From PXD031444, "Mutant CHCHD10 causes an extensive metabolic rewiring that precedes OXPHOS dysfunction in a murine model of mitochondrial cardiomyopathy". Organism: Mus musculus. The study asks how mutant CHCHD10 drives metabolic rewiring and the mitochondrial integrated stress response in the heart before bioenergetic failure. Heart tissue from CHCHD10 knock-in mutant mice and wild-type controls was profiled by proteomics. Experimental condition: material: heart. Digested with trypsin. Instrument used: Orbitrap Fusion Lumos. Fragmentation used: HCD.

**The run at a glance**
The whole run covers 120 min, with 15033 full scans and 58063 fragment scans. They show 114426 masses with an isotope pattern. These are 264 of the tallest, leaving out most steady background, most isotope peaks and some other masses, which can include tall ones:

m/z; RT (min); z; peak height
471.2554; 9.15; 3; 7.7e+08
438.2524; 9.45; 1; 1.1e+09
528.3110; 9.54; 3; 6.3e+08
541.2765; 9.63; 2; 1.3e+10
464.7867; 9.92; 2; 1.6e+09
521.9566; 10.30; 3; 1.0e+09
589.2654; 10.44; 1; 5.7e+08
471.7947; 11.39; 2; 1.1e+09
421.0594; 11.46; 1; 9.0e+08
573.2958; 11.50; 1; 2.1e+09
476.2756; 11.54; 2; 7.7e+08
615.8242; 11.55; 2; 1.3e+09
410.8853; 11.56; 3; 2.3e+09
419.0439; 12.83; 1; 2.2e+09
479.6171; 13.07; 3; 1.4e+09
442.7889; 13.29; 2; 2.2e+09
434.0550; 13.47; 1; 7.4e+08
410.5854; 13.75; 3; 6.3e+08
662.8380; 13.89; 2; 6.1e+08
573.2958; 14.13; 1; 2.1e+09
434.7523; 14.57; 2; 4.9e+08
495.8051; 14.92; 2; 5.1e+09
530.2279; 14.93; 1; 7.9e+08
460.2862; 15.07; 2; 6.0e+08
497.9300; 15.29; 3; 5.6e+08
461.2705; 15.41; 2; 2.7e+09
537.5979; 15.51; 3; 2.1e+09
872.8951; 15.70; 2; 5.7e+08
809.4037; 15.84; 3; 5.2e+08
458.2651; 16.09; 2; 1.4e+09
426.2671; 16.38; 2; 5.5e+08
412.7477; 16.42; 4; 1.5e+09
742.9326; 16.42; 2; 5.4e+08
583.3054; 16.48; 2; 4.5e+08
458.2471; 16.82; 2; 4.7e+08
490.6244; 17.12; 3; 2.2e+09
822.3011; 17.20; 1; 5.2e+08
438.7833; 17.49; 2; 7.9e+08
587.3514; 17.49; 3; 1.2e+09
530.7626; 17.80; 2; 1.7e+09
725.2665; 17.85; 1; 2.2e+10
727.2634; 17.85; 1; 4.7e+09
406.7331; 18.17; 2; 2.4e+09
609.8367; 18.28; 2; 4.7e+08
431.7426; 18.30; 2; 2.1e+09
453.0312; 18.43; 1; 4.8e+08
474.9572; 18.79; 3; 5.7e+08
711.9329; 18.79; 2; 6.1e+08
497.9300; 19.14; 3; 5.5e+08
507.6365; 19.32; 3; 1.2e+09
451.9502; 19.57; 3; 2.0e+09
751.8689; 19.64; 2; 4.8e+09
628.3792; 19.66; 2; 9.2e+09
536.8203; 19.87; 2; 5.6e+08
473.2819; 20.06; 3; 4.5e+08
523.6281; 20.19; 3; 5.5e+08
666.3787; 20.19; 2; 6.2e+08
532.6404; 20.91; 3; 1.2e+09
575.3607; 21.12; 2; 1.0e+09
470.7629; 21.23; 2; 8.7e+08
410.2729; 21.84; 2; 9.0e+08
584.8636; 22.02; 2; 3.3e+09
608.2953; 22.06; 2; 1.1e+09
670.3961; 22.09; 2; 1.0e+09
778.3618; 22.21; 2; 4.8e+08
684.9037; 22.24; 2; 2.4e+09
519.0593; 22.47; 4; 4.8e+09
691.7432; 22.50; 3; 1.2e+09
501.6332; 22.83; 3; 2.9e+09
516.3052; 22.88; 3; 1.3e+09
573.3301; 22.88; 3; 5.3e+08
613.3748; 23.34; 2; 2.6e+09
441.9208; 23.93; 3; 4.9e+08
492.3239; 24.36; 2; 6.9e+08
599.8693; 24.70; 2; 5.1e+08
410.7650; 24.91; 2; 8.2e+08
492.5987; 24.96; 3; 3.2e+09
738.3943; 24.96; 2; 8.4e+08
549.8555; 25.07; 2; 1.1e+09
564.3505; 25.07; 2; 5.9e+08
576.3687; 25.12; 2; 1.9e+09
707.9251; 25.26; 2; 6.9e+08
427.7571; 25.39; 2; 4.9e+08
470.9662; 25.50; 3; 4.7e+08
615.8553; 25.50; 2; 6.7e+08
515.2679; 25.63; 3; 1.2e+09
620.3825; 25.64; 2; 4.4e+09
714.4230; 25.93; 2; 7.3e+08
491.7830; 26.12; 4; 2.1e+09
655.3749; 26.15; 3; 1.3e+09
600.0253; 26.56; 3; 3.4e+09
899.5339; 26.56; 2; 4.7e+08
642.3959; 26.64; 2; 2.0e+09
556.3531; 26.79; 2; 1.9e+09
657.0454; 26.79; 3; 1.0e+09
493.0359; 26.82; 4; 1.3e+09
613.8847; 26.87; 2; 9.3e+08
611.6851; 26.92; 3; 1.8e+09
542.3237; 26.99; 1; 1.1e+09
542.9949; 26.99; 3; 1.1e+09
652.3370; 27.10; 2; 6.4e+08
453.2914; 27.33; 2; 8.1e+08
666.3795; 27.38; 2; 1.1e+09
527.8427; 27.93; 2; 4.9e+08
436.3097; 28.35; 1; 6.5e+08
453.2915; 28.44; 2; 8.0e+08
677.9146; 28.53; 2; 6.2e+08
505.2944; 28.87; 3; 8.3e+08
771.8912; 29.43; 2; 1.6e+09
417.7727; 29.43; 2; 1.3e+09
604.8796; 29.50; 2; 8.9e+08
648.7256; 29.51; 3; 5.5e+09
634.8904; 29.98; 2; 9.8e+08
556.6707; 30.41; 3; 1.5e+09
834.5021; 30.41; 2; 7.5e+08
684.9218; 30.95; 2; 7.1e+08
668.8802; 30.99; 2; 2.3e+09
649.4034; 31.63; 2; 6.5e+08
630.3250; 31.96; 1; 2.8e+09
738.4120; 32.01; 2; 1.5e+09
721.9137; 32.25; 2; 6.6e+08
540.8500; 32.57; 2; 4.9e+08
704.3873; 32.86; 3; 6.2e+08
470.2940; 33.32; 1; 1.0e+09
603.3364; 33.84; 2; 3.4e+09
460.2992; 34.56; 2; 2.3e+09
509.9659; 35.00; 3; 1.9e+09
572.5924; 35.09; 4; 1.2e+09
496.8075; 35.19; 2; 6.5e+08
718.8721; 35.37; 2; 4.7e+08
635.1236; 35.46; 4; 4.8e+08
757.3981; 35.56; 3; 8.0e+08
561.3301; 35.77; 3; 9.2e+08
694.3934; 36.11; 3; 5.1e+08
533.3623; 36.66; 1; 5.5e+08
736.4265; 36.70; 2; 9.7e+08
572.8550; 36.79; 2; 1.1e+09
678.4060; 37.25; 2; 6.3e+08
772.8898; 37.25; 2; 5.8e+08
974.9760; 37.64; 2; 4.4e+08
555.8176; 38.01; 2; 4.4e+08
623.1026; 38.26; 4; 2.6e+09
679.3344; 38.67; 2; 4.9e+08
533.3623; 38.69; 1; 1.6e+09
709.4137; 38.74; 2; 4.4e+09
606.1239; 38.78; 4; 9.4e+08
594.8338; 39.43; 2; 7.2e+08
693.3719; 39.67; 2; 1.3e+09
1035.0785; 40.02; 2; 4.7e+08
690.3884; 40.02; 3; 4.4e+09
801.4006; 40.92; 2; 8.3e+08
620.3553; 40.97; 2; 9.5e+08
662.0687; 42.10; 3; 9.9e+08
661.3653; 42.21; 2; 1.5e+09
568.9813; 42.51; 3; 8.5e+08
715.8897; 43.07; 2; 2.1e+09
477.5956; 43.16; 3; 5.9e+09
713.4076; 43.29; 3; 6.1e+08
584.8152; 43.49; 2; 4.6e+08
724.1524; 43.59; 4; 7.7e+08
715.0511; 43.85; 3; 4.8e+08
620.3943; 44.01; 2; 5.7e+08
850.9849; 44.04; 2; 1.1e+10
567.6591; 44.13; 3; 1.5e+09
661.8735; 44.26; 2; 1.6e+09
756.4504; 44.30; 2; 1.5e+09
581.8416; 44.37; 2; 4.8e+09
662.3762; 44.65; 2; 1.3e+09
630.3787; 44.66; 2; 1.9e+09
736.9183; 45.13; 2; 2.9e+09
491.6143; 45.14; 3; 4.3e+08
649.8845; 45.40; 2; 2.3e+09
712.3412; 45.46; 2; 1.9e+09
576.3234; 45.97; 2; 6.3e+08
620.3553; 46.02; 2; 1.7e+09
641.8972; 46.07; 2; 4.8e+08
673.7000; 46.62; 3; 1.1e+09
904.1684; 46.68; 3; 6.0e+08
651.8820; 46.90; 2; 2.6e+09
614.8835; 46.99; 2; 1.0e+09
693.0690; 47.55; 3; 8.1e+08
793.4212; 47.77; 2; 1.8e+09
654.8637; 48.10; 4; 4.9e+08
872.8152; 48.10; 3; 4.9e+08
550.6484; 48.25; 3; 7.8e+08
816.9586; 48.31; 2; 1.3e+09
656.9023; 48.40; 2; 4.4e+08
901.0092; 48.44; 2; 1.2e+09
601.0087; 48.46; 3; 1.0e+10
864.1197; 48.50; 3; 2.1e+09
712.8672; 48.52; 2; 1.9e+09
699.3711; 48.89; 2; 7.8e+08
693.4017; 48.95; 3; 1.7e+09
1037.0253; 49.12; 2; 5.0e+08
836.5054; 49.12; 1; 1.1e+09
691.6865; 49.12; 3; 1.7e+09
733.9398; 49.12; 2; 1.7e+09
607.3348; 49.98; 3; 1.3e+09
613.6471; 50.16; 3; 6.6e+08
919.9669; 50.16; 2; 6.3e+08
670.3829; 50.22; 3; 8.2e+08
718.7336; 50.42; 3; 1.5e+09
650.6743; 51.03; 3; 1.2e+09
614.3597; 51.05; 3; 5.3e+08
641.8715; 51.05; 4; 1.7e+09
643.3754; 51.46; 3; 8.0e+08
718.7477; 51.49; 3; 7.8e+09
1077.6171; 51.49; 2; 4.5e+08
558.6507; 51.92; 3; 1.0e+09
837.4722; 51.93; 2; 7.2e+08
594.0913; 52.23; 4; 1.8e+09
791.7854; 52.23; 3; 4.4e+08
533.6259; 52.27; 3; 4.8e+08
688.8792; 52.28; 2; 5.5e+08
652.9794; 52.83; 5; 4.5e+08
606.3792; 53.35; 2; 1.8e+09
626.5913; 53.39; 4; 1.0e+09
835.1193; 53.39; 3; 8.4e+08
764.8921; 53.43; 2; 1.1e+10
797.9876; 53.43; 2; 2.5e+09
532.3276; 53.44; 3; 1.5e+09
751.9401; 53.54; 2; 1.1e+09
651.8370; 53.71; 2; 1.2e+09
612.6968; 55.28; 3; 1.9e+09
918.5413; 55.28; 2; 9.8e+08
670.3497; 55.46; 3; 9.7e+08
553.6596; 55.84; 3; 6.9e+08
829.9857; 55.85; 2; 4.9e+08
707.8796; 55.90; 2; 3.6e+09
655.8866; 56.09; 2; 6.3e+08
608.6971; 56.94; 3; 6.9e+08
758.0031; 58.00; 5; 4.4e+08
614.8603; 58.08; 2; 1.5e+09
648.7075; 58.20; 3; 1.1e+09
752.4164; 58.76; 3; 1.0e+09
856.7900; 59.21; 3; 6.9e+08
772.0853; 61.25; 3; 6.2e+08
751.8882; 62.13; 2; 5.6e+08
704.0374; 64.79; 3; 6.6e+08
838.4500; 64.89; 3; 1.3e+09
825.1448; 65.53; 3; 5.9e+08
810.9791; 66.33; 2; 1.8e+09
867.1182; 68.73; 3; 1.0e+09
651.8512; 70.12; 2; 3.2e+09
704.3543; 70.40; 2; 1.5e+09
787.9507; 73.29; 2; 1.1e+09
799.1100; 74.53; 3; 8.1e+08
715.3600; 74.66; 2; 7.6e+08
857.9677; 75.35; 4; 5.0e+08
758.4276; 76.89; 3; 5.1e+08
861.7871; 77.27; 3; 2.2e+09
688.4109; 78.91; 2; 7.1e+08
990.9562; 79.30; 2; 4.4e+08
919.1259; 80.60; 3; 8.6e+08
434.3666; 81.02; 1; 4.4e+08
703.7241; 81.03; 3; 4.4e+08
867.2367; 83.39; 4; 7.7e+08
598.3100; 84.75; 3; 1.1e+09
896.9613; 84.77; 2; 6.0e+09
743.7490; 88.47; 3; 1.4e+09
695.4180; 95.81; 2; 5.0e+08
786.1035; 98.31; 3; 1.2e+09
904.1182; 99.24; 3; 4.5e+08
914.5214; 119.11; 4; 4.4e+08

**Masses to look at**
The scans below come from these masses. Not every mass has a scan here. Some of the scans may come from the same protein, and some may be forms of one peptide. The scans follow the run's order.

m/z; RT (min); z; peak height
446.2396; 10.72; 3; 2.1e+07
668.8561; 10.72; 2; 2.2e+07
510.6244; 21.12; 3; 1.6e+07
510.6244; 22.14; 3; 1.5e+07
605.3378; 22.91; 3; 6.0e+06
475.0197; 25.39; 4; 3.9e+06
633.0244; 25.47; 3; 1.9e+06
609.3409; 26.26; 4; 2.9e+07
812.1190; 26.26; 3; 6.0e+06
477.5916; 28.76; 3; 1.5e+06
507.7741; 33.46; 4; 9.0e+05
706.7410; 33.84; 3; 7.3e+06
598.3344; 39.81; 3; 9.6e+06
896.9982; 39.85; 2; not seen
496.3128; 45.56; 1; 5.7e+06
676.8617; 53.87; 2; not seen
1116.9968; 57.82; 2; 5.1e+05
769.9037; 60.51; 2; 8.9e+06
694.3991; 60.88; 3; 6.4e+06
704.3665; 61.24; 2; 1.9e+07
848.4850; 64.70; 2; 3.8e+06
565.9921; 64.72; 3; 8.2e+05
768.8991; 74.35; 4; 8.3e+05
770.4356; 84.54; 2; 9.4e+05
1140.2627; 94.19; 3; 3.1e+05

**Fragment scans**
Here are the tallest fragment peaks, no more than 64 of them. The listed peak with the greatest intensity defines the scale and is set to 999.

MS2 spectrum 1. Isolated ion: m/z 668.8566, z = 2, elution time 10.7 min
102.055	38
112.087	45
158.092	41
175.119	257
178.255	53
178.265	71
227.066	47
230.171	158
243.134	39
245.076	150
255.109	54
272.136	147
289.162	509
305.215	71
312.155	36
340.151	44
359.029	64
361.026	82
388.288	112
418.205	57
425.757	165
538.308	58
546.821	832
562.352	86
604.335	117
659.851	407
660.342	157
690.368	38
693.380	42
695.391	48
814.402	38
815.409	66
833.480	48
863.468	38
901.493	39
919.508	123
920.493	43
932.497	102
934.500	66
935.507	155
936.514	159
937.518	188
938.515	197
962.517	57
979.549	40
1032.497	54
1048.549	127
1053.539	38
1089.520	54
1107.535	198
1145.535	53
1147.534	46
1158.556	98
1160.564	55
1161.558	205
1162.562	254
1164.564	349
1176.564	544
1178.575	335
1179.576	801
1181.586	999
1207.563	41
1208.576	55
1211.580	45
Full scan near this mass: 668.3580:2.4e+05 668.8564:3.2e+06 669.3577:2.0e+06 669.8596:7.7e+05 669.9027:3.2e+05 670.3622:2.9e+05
Best candidate: EDIEK[TMTpro]ENR
Posterior probability: 99%
Other contenders: none in contention
Source protein: Troponin I, cardiac muscle (Tnni3, P48787)
Assignments: 175.119 y1, 289.162 y2, 418.205 y3, 425.757 y4^2, 979.549 y5, 546.821 y6^2, 604.335 y7^2, 245.076 b2, 919.508 b5, 1048.549 b6, 158.092 y1-17, 272.136 y2-17, 833.480 y4-17, 962.517 y5-17, 538.308 y6-17^2, 227.066 b2-18, 340.151 b3-18, 901.493 b5-18, 102.055 a1, 659.851 precursor-18^2, 660.342 precursor-17^2, 112.087 imm R-17, 305.215 tag ion

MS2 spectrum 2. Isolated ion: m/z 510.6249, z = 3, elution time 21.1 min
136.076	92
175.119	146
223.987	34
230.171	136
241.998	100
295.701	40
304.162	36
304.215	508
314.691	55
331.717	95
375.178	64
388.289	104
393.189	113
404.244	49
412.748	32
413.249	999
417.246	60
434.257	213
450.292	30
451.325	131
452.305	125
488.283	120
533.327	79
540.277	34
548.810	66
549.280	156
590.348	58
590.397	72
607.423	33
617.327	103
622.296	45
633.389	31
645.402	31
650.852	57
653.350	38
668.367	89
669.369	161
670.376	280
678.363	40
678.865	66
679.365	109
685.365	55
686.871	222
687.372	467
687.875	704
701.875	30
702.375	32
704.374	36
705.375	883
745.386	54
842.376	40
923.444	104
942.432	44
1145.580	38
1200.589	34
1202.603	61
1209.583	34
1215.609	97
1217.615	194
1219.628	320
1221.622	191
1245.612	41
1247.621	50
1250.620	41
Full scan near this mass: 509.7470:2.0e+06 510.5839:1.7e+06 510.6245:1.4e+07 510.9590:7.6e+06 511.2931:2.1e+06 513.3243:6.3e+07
Best candidate: [TMTpro]-EVGDW[Dioxidation]RK[TMTpro]
Posterior probability: 90%
Other contenders: none in contention
Source protein: Troponin I, cardiac muscle (Tnni3, P48787) (or a close relative)
Assignments: 451.325 y1, 607.423 y2, 304.215 y2^2, 413.249 y3^2, 548.810 y6^2, 434.257 b1, 533.327 b2, 590.348 b3, 705.375 b4, 923.444 b5, 540.277 b6^2, 590.397 y2-17, 295.701 y2-17^2, 375.178 internal-W[Dioxidation]R

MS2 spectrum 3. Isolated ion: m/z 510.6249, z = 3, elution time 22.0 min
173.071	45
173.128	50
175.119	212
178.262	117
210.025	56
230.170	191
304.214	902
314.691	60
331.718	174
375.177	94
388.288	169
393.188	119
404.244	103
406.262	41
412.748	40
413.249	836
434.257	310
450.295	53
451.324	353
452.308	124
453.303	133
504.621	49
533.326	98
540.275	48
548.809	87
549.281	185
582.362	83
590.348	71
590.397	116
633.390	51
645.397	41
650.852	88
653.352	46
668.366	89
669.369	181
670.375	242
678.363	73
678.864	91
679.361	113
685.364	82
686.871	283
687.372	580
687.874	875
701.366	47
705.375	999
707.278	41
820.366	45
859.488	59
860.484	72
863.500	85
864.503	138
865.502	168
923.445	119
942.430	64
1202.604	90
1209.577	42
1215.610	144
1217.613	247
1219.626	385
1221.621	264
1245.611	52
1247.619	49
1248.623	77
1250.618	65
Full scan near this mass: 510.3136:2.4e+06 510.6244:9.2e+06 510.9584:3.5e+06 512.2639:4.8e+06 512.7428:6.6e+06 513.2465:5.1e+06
The same precursor as scan 2. Shared peaks include scan 2's b3, b4, b5, b6^2, y1, y2^2, y3^2 and y6^2.
Best candidate: [TMTpro]-EVGDW[Dioxidation]RK[TMTpro]
Posterior probability: 90%
Other contenders: none in contention
Source protein: Troponin I, cardiac muscle (Tnni3, P48787) (or a close relative)
Assignments: 451.324 y1, 304.214 y2^2, 413.249 y3^2, 548.809 y6^2, 434.257 b1, 533.326 b2, 590.348 b3, 705.375 b4, 923.445 b5, 540.275 b6^2, 590.397 y2-17, 406.262 a1, 504.621 precursor-18^3, 375.177 internal-W[Dioxidation]R

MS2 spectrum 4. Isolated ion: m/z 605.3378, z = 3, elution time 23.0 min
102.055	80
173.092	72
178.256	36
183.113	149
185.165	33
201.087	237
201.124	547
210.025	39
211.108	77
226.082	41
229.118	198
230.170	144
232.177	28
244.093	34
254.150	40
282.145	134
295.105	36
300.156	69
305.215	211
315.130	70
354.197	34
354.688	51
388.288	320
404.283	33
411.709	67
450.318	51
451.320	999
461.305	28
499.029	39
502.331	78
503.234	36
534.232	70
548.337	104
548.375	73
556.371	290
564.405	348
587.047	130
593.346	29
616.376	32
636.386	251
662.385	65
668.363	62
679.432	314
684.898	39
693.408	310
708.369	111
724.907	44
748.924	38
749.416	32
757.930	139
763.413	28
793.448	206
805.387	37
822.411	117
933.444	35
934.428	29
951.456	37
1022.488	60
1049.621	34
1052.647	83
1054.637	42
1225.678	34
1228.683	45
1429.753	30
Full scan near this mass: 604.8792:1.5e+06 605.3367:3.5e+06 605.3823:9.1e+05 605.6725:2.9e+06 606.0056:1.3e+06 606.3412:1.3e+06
Best candidate: EVAENC[Carbamidomethyl]K[TMTpro]DIK[TMTpro]
Posterior probability: 99%
Other contenders: none in contention
Source protein: Isocitrate dehydrogenase [NAD] subunit alpha, mitochondrial (Idh3a, Q9D6R2)
Assignments: 451.320 y1, 564.405 y2, 679.432 y3, 556.371 y4^2, 636.386 y5^2, 693.408 y6^2, 757.930 y7^2, 793.448 y8^2, 229.118 b2, 300.156 b3, 684.898 y6-17^2, 748.924 y7-18^2, 749.416 y7-17^2, 211.108 b2-18, 282.145 b3-18, 102.055 a1, 201.124 a2, 173.092 internal-AE-28, 201.087 internal-AE, 226.082 internal-EN-18, 244.093 internal-EN, 315.130 internal-AEN, 548.337 internal-K[TMTpro]D, 708.369 internal-C[Carbamidomethyl]K[TMTpro]D, 822.411 internal-NC[Carbamidomethyl]K[TMTpro]D, 305.215 tag ion

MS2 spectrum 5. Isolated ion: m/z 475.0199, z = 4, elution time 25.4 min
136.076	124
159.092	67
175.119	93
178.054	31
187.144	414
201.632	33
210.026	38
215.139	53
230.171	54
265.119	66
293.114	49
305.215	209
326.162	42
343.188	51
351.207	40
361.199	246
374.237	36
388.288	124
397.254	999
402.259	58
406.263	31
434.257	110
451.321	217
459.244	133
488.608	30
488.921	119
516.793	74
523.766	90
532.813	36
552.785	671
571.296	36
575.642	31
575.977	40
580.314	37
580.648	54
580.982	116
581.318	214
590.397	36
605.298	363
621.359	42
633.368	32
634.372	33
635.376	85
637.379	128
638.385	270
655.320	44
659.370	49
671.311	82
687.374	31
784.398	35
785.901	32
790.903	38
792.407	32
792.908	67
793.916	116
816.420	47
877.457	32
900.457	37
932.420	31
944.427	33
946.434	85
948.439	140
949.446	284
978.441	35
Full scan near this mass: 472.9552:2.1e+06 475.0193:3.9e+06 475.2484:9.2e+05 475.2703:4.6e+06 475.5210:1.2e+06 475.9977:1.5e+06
Best candidate: [TMTpro]-ENREVGDWRK[TMTpro]
Posterior probability: 90%
Other contenders: none in contention
Source protein: Troponin I, cardiac muscle (Tnni3, P48787)
Assignments: 451.321 y1, 397.254 y3^2, 532.813 y6^2, 488.608 y9^3, 434.257 b1, 552.785 b7^2, 590.397 y2-17, 687.374 b3-17, 816.420 b4-17, 406.263 a1, 159.092 imm W, 305.215 tag ion

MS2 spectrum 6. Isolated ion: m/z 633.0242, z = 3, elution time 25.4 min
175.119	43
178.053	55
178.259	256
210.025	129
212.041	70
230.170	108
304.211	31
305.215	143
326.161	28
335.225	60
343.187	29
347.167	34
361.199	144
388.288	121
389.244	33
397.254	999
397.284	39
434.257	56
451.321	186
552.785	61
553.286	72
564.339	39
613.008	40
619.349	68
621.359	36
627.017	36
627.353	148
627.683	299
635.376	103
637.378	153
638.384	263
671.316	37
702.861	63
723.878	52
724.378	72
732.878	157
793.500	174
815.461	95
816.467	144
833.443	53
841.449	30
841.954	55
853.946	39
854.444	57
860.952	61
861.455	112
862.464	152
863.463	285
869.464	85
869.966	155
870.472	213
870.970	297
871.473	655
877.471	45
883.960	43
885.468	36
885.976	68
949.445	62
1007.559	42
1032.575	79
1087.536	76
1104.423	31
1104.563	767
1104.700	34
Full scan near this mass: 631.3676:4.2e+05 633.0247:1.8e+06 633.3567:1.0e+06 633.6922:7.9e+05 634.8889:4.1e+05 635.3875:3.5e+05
The same neutral mass as scan 5, at another charge and at about the same time. Shared peaks include that scan's b1, b7^2, y1 and y3^2.
Best candidate: [TMTpro]-ENREVGDWRK[TMTpro]
Posterior probability: 95%
Other contenders: none in contention
Source protein: Troponin I, cardiac muscle (Tnni3, P48787)
Assignments: 451.321 y1, 304.211 y2^2, 793.500 y3, 397.254 y3^2, 434.257 b1, 833.443 b4, 1104.563 b7, 552.785 b7^2, 723.878 b9^2, 1087.536 b7-17, 627.017 precursor-18^3, 627.353 precursor-17^3, 305.215 tag ion, 553.286 b7^2 M+1, 627.683 precursor-17^3 M+1, 724.378 b9^2 M+1

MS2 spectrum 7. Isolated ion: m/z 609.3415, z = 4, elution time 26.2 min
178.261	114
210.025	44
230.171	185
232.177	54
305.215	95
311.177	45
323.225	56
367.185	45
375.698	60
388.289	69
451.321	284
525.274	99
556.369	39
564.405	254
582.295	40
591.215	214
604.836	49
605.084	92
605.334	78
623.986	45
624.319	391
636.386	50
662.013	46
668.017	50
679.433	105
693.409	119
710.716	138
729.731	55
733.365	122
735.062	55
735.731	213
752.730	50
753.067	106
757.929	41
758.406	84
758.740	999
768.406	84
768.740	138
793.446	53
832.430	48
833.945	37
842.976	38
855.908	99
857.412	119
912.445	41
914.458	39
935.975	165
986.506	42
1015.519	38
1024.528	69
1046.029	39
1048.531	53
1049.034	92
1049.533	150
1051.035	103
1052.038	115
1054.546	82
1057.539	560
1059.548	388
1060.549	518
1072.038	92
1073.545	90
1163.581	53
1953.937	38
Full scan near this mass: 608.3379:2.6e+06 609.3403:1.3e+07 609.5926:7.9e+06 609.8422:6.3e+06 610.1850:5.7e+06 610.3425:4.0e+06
Relative to scan 4, the neutral mass is about 620.35 Da heavier. The peaks in common include scan 4's y1, y2, y3, y4^2, y5^2, y6^2, y7^2 and y8^2.
Best candidate: [TMTpro]-C[Carbamidomethyl]REVAENC[Carbamidomethyl]K[TMTpro]DIK[TMTpro]
Posterior probability: 99%
Other contenders: none in contention
Source protein: Isocitrate dehydrogenase [NAD] subunit alpha, mitochondrial (Idh3a, Q9D6R2)
Assignments: 451.321 y1, 564.405 y2, 679.433 y3, 556.369 y4^2, 636.386 y5^2, 693.409 y6^2, 757.929 y7^2, 793.446 y8^2, 842.976 y9^2, 605.334 y10^3, 311.177 b2^2, 375.698 b3^2, 1049.533 b6, 525.274 b6^2, 1163.581 b7, 582.295 b7^2, 935.975 b10^2, 624.319 b10^3, 662.013 b11^3, 733.365 b3-17, 367.185 b3-17^2, 832.430 b4-17, 604.836 precursor-18^4, 605.084 precursor-17^4, 305.215 tag ion

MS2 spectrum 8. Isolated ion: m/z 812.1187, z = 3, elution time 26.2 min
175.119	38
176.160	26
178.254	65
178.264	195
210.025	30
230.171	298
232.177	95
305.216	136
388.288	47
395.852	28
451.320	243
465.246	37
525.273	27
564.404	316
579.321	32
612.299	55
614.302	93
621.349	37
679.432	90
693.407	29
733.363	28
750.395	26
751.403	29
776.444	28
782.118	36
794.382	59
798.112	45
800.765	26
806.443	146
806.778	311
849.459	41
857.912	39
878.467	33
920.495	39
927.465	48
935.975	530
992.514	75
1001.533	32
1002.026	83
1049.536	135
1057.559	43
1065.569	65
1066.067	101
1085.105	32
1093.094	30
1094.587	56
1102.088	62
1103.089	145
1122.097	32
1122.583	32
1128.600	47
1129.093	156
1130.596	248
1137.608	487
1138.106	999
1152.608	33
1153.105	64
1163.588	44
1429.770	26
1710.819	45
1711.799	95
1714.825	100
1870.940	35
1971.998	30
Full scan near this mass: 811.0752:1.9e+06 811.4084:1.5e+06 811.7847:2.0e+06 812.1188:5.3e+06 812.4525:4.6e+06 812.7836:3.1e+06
The same neutral mass as scan 7, at another charge and at about the same time. Shared peaks include that scan's b6, b6^2, b7, b10^2, y1, y2, y3 and y6^2.
Best candidate: [TMTpro]-C[Carbamidomethyl]REVAENC[Carbamidomethyl]K[TMTpro]DIK[TMTpro]
Posterior probability: 99%
Other contenders: none in contention
Source protein: Isocitrate dehydrogenase [NAD] subunit alpha, mitochondrial (Idh3a, Q9D6R2)
Assignments: 451.320 y1, 564.404 y2, 679.432 y3, 693.407 y6^2, 465.246 b1, 621.349 b2, 750.395 b3, 849.459 b4, 920.495 b5, 1049.536 b6, 525.273 b6^2, 1163.588 b7, 878.467 b9^2, 1870.940 b10, 935.975 b10^2, 992.514 b11^2, 733.363 b3-17, 927.465 b10-17^2, 806.443 precursor-17^3, 305.216 tag ion, 806.778 precursor-17^3 M+1

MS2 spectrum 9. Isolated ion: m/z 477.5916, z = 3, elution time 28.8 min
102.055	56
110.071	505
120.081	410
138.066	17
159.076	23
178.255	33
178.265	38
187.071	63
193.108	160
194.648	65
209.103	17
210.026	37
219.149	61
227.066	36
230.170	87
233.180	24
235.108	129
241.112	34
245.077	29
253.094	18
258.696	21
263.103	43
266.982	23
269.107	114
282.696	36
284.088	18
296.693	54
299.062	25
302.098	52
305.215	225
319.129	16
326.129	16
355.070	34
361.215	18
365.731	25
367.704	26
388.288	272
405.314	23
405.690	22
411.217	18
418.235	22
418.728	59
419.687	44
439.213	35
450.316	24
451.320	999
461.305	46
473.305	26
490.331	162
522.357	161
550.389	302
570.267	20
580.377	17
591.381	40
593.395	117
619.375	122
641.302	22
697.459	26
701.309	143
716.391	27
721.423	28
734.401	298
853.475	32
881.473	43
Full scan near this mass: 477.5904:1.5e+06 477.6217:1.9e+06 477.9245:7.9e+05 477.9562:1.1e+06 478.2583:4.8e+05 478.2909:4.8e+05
Best candidate: HMGLFDHAAK[TMTpro]
Posterior probability: 99%
Other contenders: none in contention
Source protein: Isocitrate dehydrogenase [NAD] subunit alpha, mitochondrial (Idh3a, Q9D6R2)
Assignments: 451.320 y1, 522.357 y2, 593.395 y3, 365.731 y4^2, 269.107 b2, 326.129 b3, 439.213 b4, 701.309 b6, 419.687 b7^2, 241.112 a2, 411.217 a4, 209.103 internal-HA, 235.108 internal-FD-28, 253.094 internal-DH, 263.103 internal-FD, 110.071 imm H, 120.081 imm F, 305.215 tag ion

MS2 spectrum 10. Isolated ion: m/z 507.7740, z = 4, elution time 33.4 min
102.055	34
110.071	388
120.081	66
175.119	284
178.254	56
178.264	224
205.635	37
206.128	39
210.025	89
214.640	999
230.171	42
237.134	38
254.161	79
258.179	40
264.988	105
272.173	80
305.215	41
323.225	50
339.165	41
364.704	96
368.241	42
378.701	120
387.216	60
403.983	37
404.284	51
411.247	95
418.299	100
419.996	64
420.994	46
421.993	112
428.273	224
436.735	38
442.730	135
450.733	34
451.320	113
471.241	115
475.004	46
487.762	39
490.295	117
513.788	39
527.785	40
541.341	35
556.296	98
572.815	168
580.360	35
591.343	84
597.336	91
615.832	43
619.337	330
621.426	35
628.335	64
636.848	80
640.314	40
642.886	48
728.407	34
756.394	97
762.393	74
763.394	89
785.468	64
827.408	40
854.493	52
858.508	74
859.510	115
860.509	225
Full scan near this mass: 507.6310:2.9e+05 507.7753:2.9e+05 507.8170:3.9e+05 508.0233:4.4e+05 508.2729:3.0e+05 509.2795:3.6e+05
Best candidate: [TMTpro]-ANEHQGIGFLNDPRR
Posterior probability: 99%
Other contenders: none in contention
Source protein: Regulator of nonsense transcripts 1 (Upf1, Q9EPU0)
Assignments: 175.119 y1, 428.273 y3, 214.640 y3^2, 487.762 y8^2, 572.815 y10^2, 636.848 y11^2, 490.295 b2, 619.337 b3, 756.394 b4, 378.701 b4^2, 442.730 b5^2, 471.241 b6^2, 527.785 b7^2, 556.296 b8^2, 411.247 y3-17, 206.128 y3-17^2, 640.314 y5-17, 450.733 y7-17^2, 628.335 y11-17^2, 591.343 a3, 254.161 internal-PR, 102.055 imm E, 110.071 imm H, 120.081 imm F, 305.215 tag ion

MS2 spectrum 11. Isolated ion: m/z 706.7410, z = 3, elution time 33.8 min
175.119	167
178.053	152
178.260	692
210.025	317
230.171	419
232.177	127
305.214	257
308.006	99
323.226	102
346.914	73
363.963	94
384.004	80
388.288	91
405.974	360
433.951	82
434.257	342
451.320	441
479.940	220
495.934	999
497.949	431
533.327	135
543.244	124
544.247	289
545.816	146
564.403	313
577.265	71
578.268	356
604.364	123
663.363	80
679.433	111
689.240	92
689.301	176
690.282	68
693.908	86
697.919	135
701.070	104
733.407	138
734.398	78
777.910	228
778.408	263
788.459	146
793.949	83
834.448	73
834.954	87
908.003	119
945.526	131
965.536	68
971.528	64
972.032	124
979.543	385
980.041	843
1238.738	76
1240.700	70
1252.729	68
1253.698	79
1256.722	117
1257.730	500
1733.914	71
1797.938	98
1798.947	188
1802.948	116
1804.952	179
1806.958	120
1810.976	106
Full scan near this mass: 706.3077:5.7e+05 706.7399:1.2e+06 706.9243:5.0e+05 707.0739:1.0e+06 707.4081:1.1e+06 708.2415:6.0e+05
Relative to scan 4, the neutral mass is about 304.21 Da heavier. Shared peaks include that scan's y1, y2 and y3. Moved by the same mass: that scan's b2 to 533.327, b3 to 604.364.
Best candidate: [TMTpro]-EVAENC[Carbamidomethyl]K[TMTpro]DIK[TMTpro]
Posterior probability: 99%
Other contenders: none in contention
Source protein: Isocitrate dehydrogenase [NAD] subunit alpha, mitochondrial (Idh3a, Q9D6R2)
Assignments: 451.320 y1, 564.403 y2, 679.433 y3, 434.257 b1, 533.327 b2, 604.364 b3, 733.407 b4, 777.910 b8^2, 834.448 b9^2, 701.070 precursor-17^3, 305.214 tag ion, 778.408 b8^2 M+1, 834.954 b9^2 M+1

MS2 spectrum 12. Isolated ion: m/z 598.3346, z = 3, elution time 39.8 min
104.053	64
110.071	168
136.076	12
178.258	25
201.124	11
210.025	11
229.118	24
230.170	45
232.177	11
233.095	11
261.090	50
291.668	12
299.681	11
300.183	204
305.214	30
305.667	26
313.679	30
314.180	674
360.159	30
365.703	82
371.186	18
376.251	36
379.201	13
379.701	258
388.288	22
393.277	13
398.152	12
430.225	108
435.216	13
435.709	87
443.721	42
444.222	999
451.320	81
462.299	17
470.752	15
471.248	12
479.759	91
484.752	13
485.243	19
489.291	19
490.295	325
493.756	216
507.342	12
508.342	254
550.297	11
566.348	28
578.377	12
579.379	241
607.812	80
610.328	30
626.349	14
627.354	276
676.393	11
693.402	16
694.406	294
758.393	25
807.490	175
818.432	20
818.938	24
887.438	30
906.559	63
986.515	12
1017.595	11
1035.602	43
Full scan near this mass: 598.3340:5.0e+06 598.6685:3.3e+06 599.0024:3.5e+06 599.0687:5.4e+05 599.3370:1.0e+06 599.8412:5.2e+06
Best candidate: [TMTpro]-ANHMEVLDAGK[TMTpro]
Posterior probability: 99%
Other contenders: none in contention
Source protein: Purine nucleoside phosphorylase (Pnp, P23492)
Assignments: 451.320 y1, 508.342 y2, 579.379 y3, 694.406 y4, 807.490 y5, 906.559 y6, 1035.602 y7, 376.251 b1, 490.295 b2, 627.354 b3, 314.180 b3^2, 758.393 b4, 379.701 b4^2, 887.438 b5, 444.222 b5^2, 986.515 b6, 493.756 b6^2, 550.297 b7^2, 607.812 b8^2, 676.393 y4-18, 1017.595 y7-18, 610.328 b3-17, 305.667 b3-17^2, 371.186 b4-17^2, 435.216 b5-18^2, 435.709 b5-17^2, 484.752 b6-18^2, 485.243 b6-17^2, 462.299 a2, 201.124 internal-EV-28, 229.118 internal-EV, 233.095 internal-ME-28, 261.090 internal-ME, 360.159 internal-MEV, 398.152 internal-HME, 104.053 imm M, 110.071 imm H, 305.214 tag ion

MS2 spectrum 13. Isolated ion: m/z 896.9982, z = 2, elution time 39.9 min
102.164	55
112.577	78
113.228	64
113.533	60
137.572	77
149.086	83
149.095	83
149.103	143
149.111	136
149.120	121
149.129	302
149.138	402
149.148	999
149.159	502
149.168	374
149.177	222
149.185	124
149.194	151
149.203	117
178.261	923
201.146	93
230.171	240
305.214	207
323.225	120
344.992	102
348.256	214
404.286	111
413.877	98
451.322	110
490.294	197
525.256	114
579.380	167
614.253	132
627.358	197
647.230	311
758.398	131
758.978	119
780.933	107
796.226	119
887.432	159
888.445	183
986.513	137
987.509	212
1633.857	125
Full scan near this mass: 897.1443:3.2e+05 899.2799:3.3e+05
Same neutral mass as scan 12, at another charge and at about the same time. The peaks in common include scan 12's b2, b3, b4, b5, b6, y1 and y3.
Best candidate: [TMTpro]-ANHMEVLDAGK[TMTpro]
Posterior probability: 99%
Other contenders: none in contention
Source protein: Purine nucleoside phosphorylase (Pnp, P23492)
Assignments: 451.322 y1, 579.380 y3, 490.294 b2, 627.358 b3, 758.398 b4, 887.432 b5, 986.513 b6, 348.256 a1, 305.214 tag ion

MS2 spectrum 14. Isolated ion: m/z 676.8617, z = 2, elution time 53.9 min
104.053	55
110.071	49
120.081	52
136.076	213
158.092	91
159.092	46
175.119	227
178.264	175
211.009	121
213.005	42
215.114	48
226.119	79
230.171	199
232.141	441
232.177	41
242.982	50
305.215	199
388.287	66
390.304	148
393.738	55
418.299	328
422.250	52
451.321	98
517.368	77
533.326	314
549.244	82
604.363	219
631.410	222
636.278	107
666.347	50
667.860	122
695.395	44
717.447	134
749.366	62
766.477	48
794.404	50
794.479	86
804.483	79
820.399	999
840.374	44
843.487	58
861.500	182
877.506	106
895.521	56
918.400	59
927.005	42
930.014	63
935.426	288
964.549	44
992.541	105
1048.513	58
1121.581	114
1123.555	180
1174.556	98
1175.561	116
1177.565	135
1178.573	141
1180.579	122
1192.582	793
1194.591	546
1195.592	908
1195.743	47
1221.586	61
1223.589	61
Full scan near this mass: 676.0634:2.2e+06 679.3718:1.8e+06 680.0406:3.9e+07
Best candidate: [TMTpro]-IDALSGMEGR
Posterior probability: 99%
Other contenders: none in contention
Source protein: Troponin I, cardiac muscle (Tnni3, P48787)
Assignments: 175.119 y1, 232.141 y2, 549.244 y5, 636.278 y6, 749.366 y7, 820.399 y8, 935.426 y9, 418.299 b1, 533.326 b2, 604.363 b3, 717.447 b4, 804.483 b5, 861.500 b6, 992.541 b7, 1121.581 b8, 158.092 y1-17, 215.114 y2-17, 918.400 y9-17, 843.487 b6-18, 390.304 a1, 964.549 a7, 667.860 precursor-18^2, 104.053 imm M, 305.215 tag ion

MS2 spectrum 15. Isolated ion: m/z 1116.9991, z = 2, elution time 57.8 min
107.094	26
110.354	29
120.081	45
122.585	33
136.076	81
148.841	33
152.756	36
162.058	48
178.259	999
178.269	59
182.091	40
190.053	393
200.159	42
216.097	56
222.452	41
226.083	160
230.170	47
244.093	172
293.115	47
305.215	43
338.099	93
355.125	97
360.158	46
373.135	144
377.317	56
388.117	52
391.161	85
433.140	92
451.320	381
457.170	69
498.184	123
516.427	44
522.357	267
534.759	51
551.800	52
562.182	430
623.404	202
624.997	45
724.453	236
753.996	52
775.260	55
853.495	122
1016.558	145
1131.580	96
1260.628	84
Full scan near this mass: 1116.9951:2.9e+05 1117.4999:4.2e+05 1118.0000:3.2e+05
Best candidate: [Acetyl]-M[Oxidation]ENEFTYEDYETTAK[TMTpro]
Posterior probability: 99%
Other contenders: none in contention
Source protein: Purine nucleoside phosphorylase (Pnp, P23492)
Assignments: 451.320 y1, 522.357 y2, 623.404 y3, 724.453 y4, 853.495 y5, 1016.558 y6, 1131.580 y7, 1260.628 y8, 190.053 b1, 433.140 b3, 562.182 b4, 498.184 b4-64, 162.058 a1, 216.097 internal-EN-28, 226.083 internal-EN-18, 244.093 internal-EN, 293.115 internal-YE, 355.125 internal-ENE-18, 373.135 internal-ENE, 391.161 internal-NEF, 120.081 imm F, 136.076 imm Y, 305.215 tag ion

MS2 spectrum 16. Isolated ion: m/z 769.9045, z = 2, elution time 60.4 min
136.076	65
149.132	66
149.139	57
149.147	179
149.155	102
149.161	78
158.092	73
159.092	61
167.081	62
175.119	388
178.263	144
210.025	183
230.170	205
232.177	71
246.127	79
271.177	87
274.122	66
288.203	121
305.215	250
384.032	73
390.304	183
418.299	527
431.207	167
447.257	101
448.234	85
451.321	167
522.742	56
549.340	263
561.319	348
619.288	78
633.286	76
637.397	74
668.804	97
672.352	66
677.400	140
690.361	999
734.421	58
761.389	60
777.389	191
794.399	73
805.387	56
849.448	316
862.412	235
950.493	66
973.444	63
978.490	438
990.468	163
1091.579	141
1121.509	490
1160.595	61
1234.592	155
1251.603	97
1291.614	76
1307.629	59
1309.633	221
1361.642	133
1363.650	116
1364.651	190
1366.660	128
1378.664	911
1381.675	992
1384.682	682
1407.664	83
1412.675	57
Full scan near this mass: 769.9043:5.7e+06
Best candidate: [TMTpro]-LMQGDEIC[Carbamidomethyl]LR
Posterior probability: 99%
Other contenders: none in contention
Source protein: Regulator of nonsense transcripts 1 (Upf1, Q9EPU0)
Assignments: 175.119 y1, 288.203 y2, 448.234 y3, 561.319 y4, 690.361 y5, 805.387 y6, 862.412 y7, 990.468 y8, 1121.509 y9, 418.299 b1, 549.340 b2, 677.400 b3, 734.421 b4, 849.448 b5, 978.490 b6, 1091.579 b7, 1251.603 b8, 158.092 y1-17, 271.177 y2-17, 431.207 y3-17, 672.352 y5-18, 973.444 y8-17, 390.304 a1, 950.493 a6, 761.389 precursor-17^2, 246.127 internal-IC[Carbamidomethyl]-28, 274.122 internal-IC[Carbamidomethyl], 305.215 tag ion

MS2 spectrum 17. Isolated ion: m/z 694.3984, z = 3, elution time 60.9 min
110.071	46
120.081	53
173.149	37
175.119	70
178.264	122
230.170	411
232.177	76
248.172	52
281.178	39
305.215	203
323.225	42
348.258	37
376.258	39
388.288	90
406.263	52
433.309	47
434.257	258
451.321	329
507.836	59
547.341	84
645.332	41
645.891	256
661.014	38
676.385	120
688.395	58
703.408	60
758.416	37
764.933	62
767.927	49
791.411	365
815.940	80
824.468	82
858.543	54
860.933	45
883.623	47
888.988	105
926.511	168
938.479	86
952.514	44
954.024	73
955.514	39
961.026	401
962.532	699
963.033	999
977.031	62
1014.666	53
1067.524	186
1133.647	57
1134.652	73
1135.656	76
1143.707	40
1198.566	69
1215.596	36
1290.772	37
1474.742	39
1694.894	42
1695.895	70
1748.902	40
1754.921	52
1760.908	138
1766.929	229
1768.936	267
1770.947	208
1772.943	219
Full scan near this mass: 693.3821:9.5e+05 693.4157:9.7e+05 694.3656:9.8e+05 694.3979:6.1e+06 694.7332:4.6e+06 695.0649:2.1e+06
Best candidate: [TMTpro]-ELEDFEMK[TMTpro]K[TMTpro]
Posterior probability: 99%
Other contenders: none in contention
Source protein: ATP-binding cassette sub-family F member 2 (Abcf2, Q99LE6)
Assignments: 451.321 y1, 883.623 y2, 1014.666 y3, 507.836 y3^2, 1143.707 y4, 1290.772 y5, 645.891 y5^2, 703.408 y6^2, 767.927 y7^2, 824.468 y8^2, 434.257 b1, 547.341 b2, 676.385 b3, 791.411 b4, 938.479 b5, 1067.524 b6, 1198.566 b7, 815.940 b8^2, 433.309 y1-18, 406.263 a1, 688.395 precursor-18^3, 120.081 imm F, 305.215 tag ion

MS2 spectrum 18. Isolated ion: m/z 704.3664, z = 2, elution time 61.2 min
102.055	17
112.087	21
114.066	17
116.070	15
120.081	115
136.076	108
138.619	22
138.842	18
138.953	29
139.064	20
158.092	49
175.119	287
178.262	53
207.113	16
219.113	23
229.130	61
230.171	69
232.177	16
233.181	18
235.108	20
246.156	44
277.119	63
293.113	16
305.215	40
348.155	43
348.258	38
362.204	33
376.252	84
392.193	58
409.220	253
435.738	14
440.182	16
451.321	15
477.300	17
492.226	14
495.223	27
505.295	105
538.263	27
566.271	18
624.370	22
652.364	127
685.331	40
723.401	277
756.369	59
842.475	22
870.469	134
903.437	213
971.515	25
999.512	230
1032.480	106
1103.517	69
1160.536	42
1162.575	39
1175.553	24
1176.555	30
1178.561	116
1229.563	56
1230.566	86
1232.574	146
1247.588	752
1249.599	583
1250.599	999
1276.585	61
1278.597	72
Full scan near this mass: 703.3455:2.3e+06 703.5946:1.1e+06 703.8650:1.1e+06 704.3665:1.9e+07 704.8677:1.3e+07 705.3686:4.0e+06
Best candidate: [TMTpro]-AEFAFEYAR
Posterior probability: 99%
Other contenders: none in contention
Source protein: Isocitrate dehydrogenase [NAD] subunit alpha, mitochondrial (Idh3a, Q9D6R2)
Assignments: 175.119 y1, 246.156 y2, 409.220 y3, 538.263 y4, 685.331 y5, 756.369 y6, 903.437 y7, 1032.480 y8, 376.252 b1, 505.295 b2, 652.364 b3, 723.401 b4, 870.469 b5, 999.512 b6, 1162.575 b7, 158.092 y1-17, 229.130 y2-17, 392.193 y3-17, 348.258 a1, 477.300 a2, 624.370 a3, 842.475 a5, 971.515 a6, 348.155 internal-EFA, 440.182 internal-FEY, 495.223 internal-EFAF, 102.055 imm E, 112.087 imm R-17, 120.081 imm F, 136.076 imm Y, 305.215 tag ion

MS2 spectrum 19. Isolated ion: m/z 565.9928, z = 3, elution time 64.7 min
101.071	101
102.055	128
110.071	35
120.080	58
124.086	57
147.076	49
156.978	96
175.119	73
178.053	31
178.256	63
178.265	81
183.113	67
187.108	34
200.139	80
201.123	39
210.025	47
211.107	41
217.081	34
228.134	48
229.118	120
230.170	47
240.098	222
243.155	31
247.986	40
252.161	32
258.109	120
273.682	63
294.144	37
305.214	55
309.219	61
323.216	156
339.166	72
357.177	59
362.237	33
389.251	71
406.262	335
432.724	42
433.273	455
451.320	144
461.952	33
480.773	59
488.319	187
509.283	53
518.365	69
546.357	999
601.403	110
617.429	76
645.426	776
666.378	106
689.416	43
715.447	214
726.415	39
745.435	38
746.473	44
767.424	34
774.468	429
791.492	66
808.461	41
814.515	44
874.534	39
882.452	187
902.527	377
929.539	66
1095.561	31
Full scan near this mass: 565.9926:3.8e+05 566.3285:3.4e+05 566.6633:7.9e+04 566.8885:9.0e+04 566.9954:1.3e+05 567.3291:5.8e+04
Best candidate: [TMTpro]-TPYTDVNIVTIR
Posterior probability: 99%
Other contenders: none in contention
Source protein: Isocitrate dehydrogenase [NAD] subunit alpha, mitochondrial (Idh3a, Q9D6R2)
Assignments: 175.119 y1, 389.251 y3, 488.319 y4, 601.403 y5, 715.447 y6, 814.515 y7, 929.539 y8, 406.262 b1, 666.378 b3, 767.424 b4, 882.452 b5, 1095.561 b7, 305.214 tag ion

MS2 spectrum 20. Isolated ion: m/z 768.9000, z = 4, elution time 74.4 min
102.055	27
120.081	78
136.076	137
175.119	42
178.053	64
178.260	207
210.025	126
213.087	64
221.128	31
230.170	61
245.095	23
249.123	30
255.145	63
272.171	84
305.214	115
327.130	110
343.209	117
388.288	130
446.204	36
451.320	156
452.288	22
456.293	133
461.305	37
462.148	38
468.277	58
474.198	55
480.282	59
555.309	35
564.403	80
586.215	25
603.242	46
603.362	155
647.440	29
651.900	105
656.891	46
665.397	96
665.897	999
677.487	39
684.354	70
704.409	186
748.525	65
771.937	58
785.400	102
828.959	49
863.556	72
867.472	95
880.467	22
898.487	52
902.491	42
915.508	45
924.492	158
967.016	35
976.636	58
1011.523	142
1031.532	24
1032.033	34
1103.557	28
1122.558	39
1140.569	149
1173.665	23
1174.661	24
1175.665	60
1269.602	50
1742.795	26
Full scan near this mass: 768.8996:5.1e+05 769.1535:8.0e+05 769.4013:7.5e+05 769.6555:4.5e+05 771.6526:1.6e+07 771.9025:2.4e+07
Best candidate: [TMTpro]-YSETLK[TMTpro]PDNFEESGYTFIAPR
Posterior probability: 99%
Other contenders: none in contention
Source protein: Voltage-dependent calcium channel subunit alpha-2/delta-1 (Cacna2d1, O08532)
Assignments: 175.119 y1, 272.171 y2, 343.209 y3, 456.293 y4, 603.362 y5, 704.409 y6, 867.472 y7, 924.492 y8, 1011.523 y9, 1140.569 y10, 1269.602 y11, 1742.795 y15, 468.277 b1, 555.309 b2, 684.354 b3, 785.400 b4, 898.487 b5, 665.897 b6^2, 771.937 b8^2, 828.959 b9^2, 902.491 b10^2, 967.016 b11^2, 1031.532 b12^2, 1103.557 b14^2, 255.145 y2-17, 1122.558 y10-18, 880.467 b5-18, 656.891 b6-18^2, 213.087 internal-PD, 221.128 internal-TF-28, 249.123 internal-TF, 327.130 internal-PDN, 474.198 internal-PDNF, 603.242 internal-PDNFE, 647.440 internal-TLK[TMTpro], 102.055 imm E, 120.081 imm F, 136.076 imm Y, 305.214 tag ion, 1032.033 b12^2 M+1

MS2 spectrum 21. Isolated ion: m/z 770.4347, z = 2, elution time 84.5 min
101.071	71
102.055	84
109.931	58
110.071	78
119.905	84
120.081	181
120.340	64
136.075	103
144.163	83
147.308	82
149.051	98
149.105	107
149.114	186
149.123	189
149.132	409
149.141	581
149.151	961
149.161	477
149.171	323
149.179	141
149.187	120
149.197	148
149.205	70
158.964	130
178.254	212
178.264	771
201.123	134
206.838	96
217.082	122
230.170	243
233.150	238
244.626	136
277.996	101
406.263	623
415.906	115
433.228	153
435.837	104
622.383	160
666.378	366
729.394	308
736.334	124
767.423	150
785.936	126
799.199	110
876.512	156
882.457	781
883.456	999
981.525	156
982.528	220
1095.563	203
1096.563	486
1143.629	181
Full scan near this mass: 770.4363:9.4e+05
Relative to scan 19, this peptide measures about 156.10 Da lighter. The peaks in common include that scan's b1, b3, b4, b5 and b7. Shifted by that mass: scan 19's y3 to 233.150 (y2 here).
Best candidate: [TMTpro]-TPYTDVNIVTI
Posterior probability: 99%
Other contenders: none in contention
Source protein: Isocitrate dehydrogenase [NAD] subunit alpha, mitochondrial (Idh3a, Q9D6R2)
Assignments: 233.150 y2, 406.263 b1, 666.378 b3, 767.423 b4, 882.457 b5, 981.525 b6, 1095.563 b7, 136.075 imm Y

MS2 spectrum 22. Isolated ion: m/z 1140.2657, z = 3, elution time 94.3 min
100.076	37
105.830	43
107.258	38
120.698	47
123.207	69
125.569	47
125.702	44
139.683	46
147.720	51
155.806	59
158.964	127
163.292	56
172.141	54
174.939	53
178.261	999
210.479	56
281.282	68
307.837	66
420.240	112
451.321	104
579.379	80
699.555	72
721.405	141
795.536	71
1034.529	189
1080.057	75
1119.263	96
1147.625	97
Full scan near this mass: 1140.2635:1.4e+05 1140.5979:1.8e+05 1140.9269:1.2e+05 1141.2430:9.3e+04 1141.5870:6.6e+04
Best candidate: no confident match

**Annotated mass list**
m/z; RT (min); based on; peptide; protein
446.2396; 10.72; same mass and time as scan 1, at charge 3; EDIEK[TMTpro]ENR; Tnni3
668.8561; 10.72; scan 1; EDIEK[TMTpro]ENR; Tnni3
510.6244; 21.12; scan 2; [TMTpro]-EVGDW[Dioxidation]RK[TMTpro]; Tnni3 (or a close relative)
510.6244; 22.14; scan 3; [TMTpro]-EVGDW[Dioxidation]RK[TMTpro]; Tnni3 (or a close relative)
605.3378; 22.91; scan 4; EVAENC[Carbamidomethyl]K[TMTpro]DIK[TMTpro]; Idh3a
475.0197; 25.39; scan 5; [TMTpro]-ENREVGDWRK[TMTpro]; Tnni3
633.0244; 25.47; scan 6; [TMTpro]-ENREVGDWRK[TMTpro]; Tnni3
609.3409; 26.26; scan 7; [TMTpro]-C[Carbamidomethyl]REVAENC[Carbamidomethyl]K[TMTpro]DIK[TMTpro]; Idh3a
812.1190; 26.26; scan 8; [TMTpro]-C[Carbamidomethyl]REVAENC[Carbamidomethyl]K[TMTpro]DIK[TMTpro]; Idh3a
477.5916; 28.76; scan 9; HMGLFDHAAK[TMTpro]; Idh3a
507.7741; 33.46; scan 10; [TMTpro]-ANEHQGIGFLNDPRR; Upf1
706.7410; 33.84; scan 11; [TMTpro]-EVAENC[Carbamidomethyl]K[TMTpro]DIK[TMTpro]; Idh3a
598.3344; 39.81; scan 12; [TMTpro]-ANHMEVLDAGK[TMTpro]; Pnp
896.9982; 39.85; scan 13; [TMTpro]-ANHMEVLDAGK[TMTpro]; Pnp
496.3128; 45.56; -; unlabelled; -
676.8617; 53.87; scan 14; [TMTpro]-IDALSGMEGR; Tnni3
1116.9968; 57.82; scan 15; [Acetyl]-M[Oxidation]ENEFTYEDYETTAK[TMTpro]; Pnp
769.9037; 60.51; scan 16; [TMTpro]-LMQGDEIC[Carbamidomethyl]LR; Upf1
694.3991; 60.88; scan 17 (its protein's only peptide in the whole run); [TMTpro]-ELEDFEMK[TMTpro]K[TMTpro]; Abcf2 (rests on one peptide)
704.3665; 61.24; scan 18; [TMTpro]-AEFAFEYAR; Idh3a
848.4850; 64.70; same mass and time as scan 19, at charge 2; [TMTpro]-TPYTDVNIVTIR; Idh3a
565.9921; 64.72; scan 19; [TMTpro]-TPYTDVNIVTIR; Idh3a
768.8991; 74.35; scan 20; [TMTpro]-YSETLK[TMTpro]PDNFEESGYTFIAPR; Cacna2d1
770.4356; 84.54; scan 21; [TMTpro]-TPYTDVNIVTI; Idh3a
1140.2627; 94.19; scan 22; unlabelled; -

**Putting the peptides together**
- Scans 1, 2, 3, 5, 6 and 14: 4 peptides of Troponin I, cardiac muscle (Tnni3, P48787). These scans cover residues 180-194 and 196-205 of its 211 residues. 1 of the peptides could also come from a close relative.
- Scans 4, 7, 8, 9, 11, 18, 19 and 21: 6 peptides of Isocitrate dehydrogenase [NAD] subunit alpha, mitochondrial (Idh3a, Q9D6R2). These scans cover residues 135-146, 180-188, 215-226 and 317-326 of its 366 residues.
- Scans 10 and 16: 2 peptides of Regulator of nonsense transcripts 1 (Upf1, Q9EPU0). These scans cover residues 362-371 and 850-864 of its 1124 residues.
- Scans 12, 13 and 15: 2 peptides of Purine nucleoside phosphorylase (Pnp, P23492). These scans cover residues 1-15 and 255-265 of its 289 residues.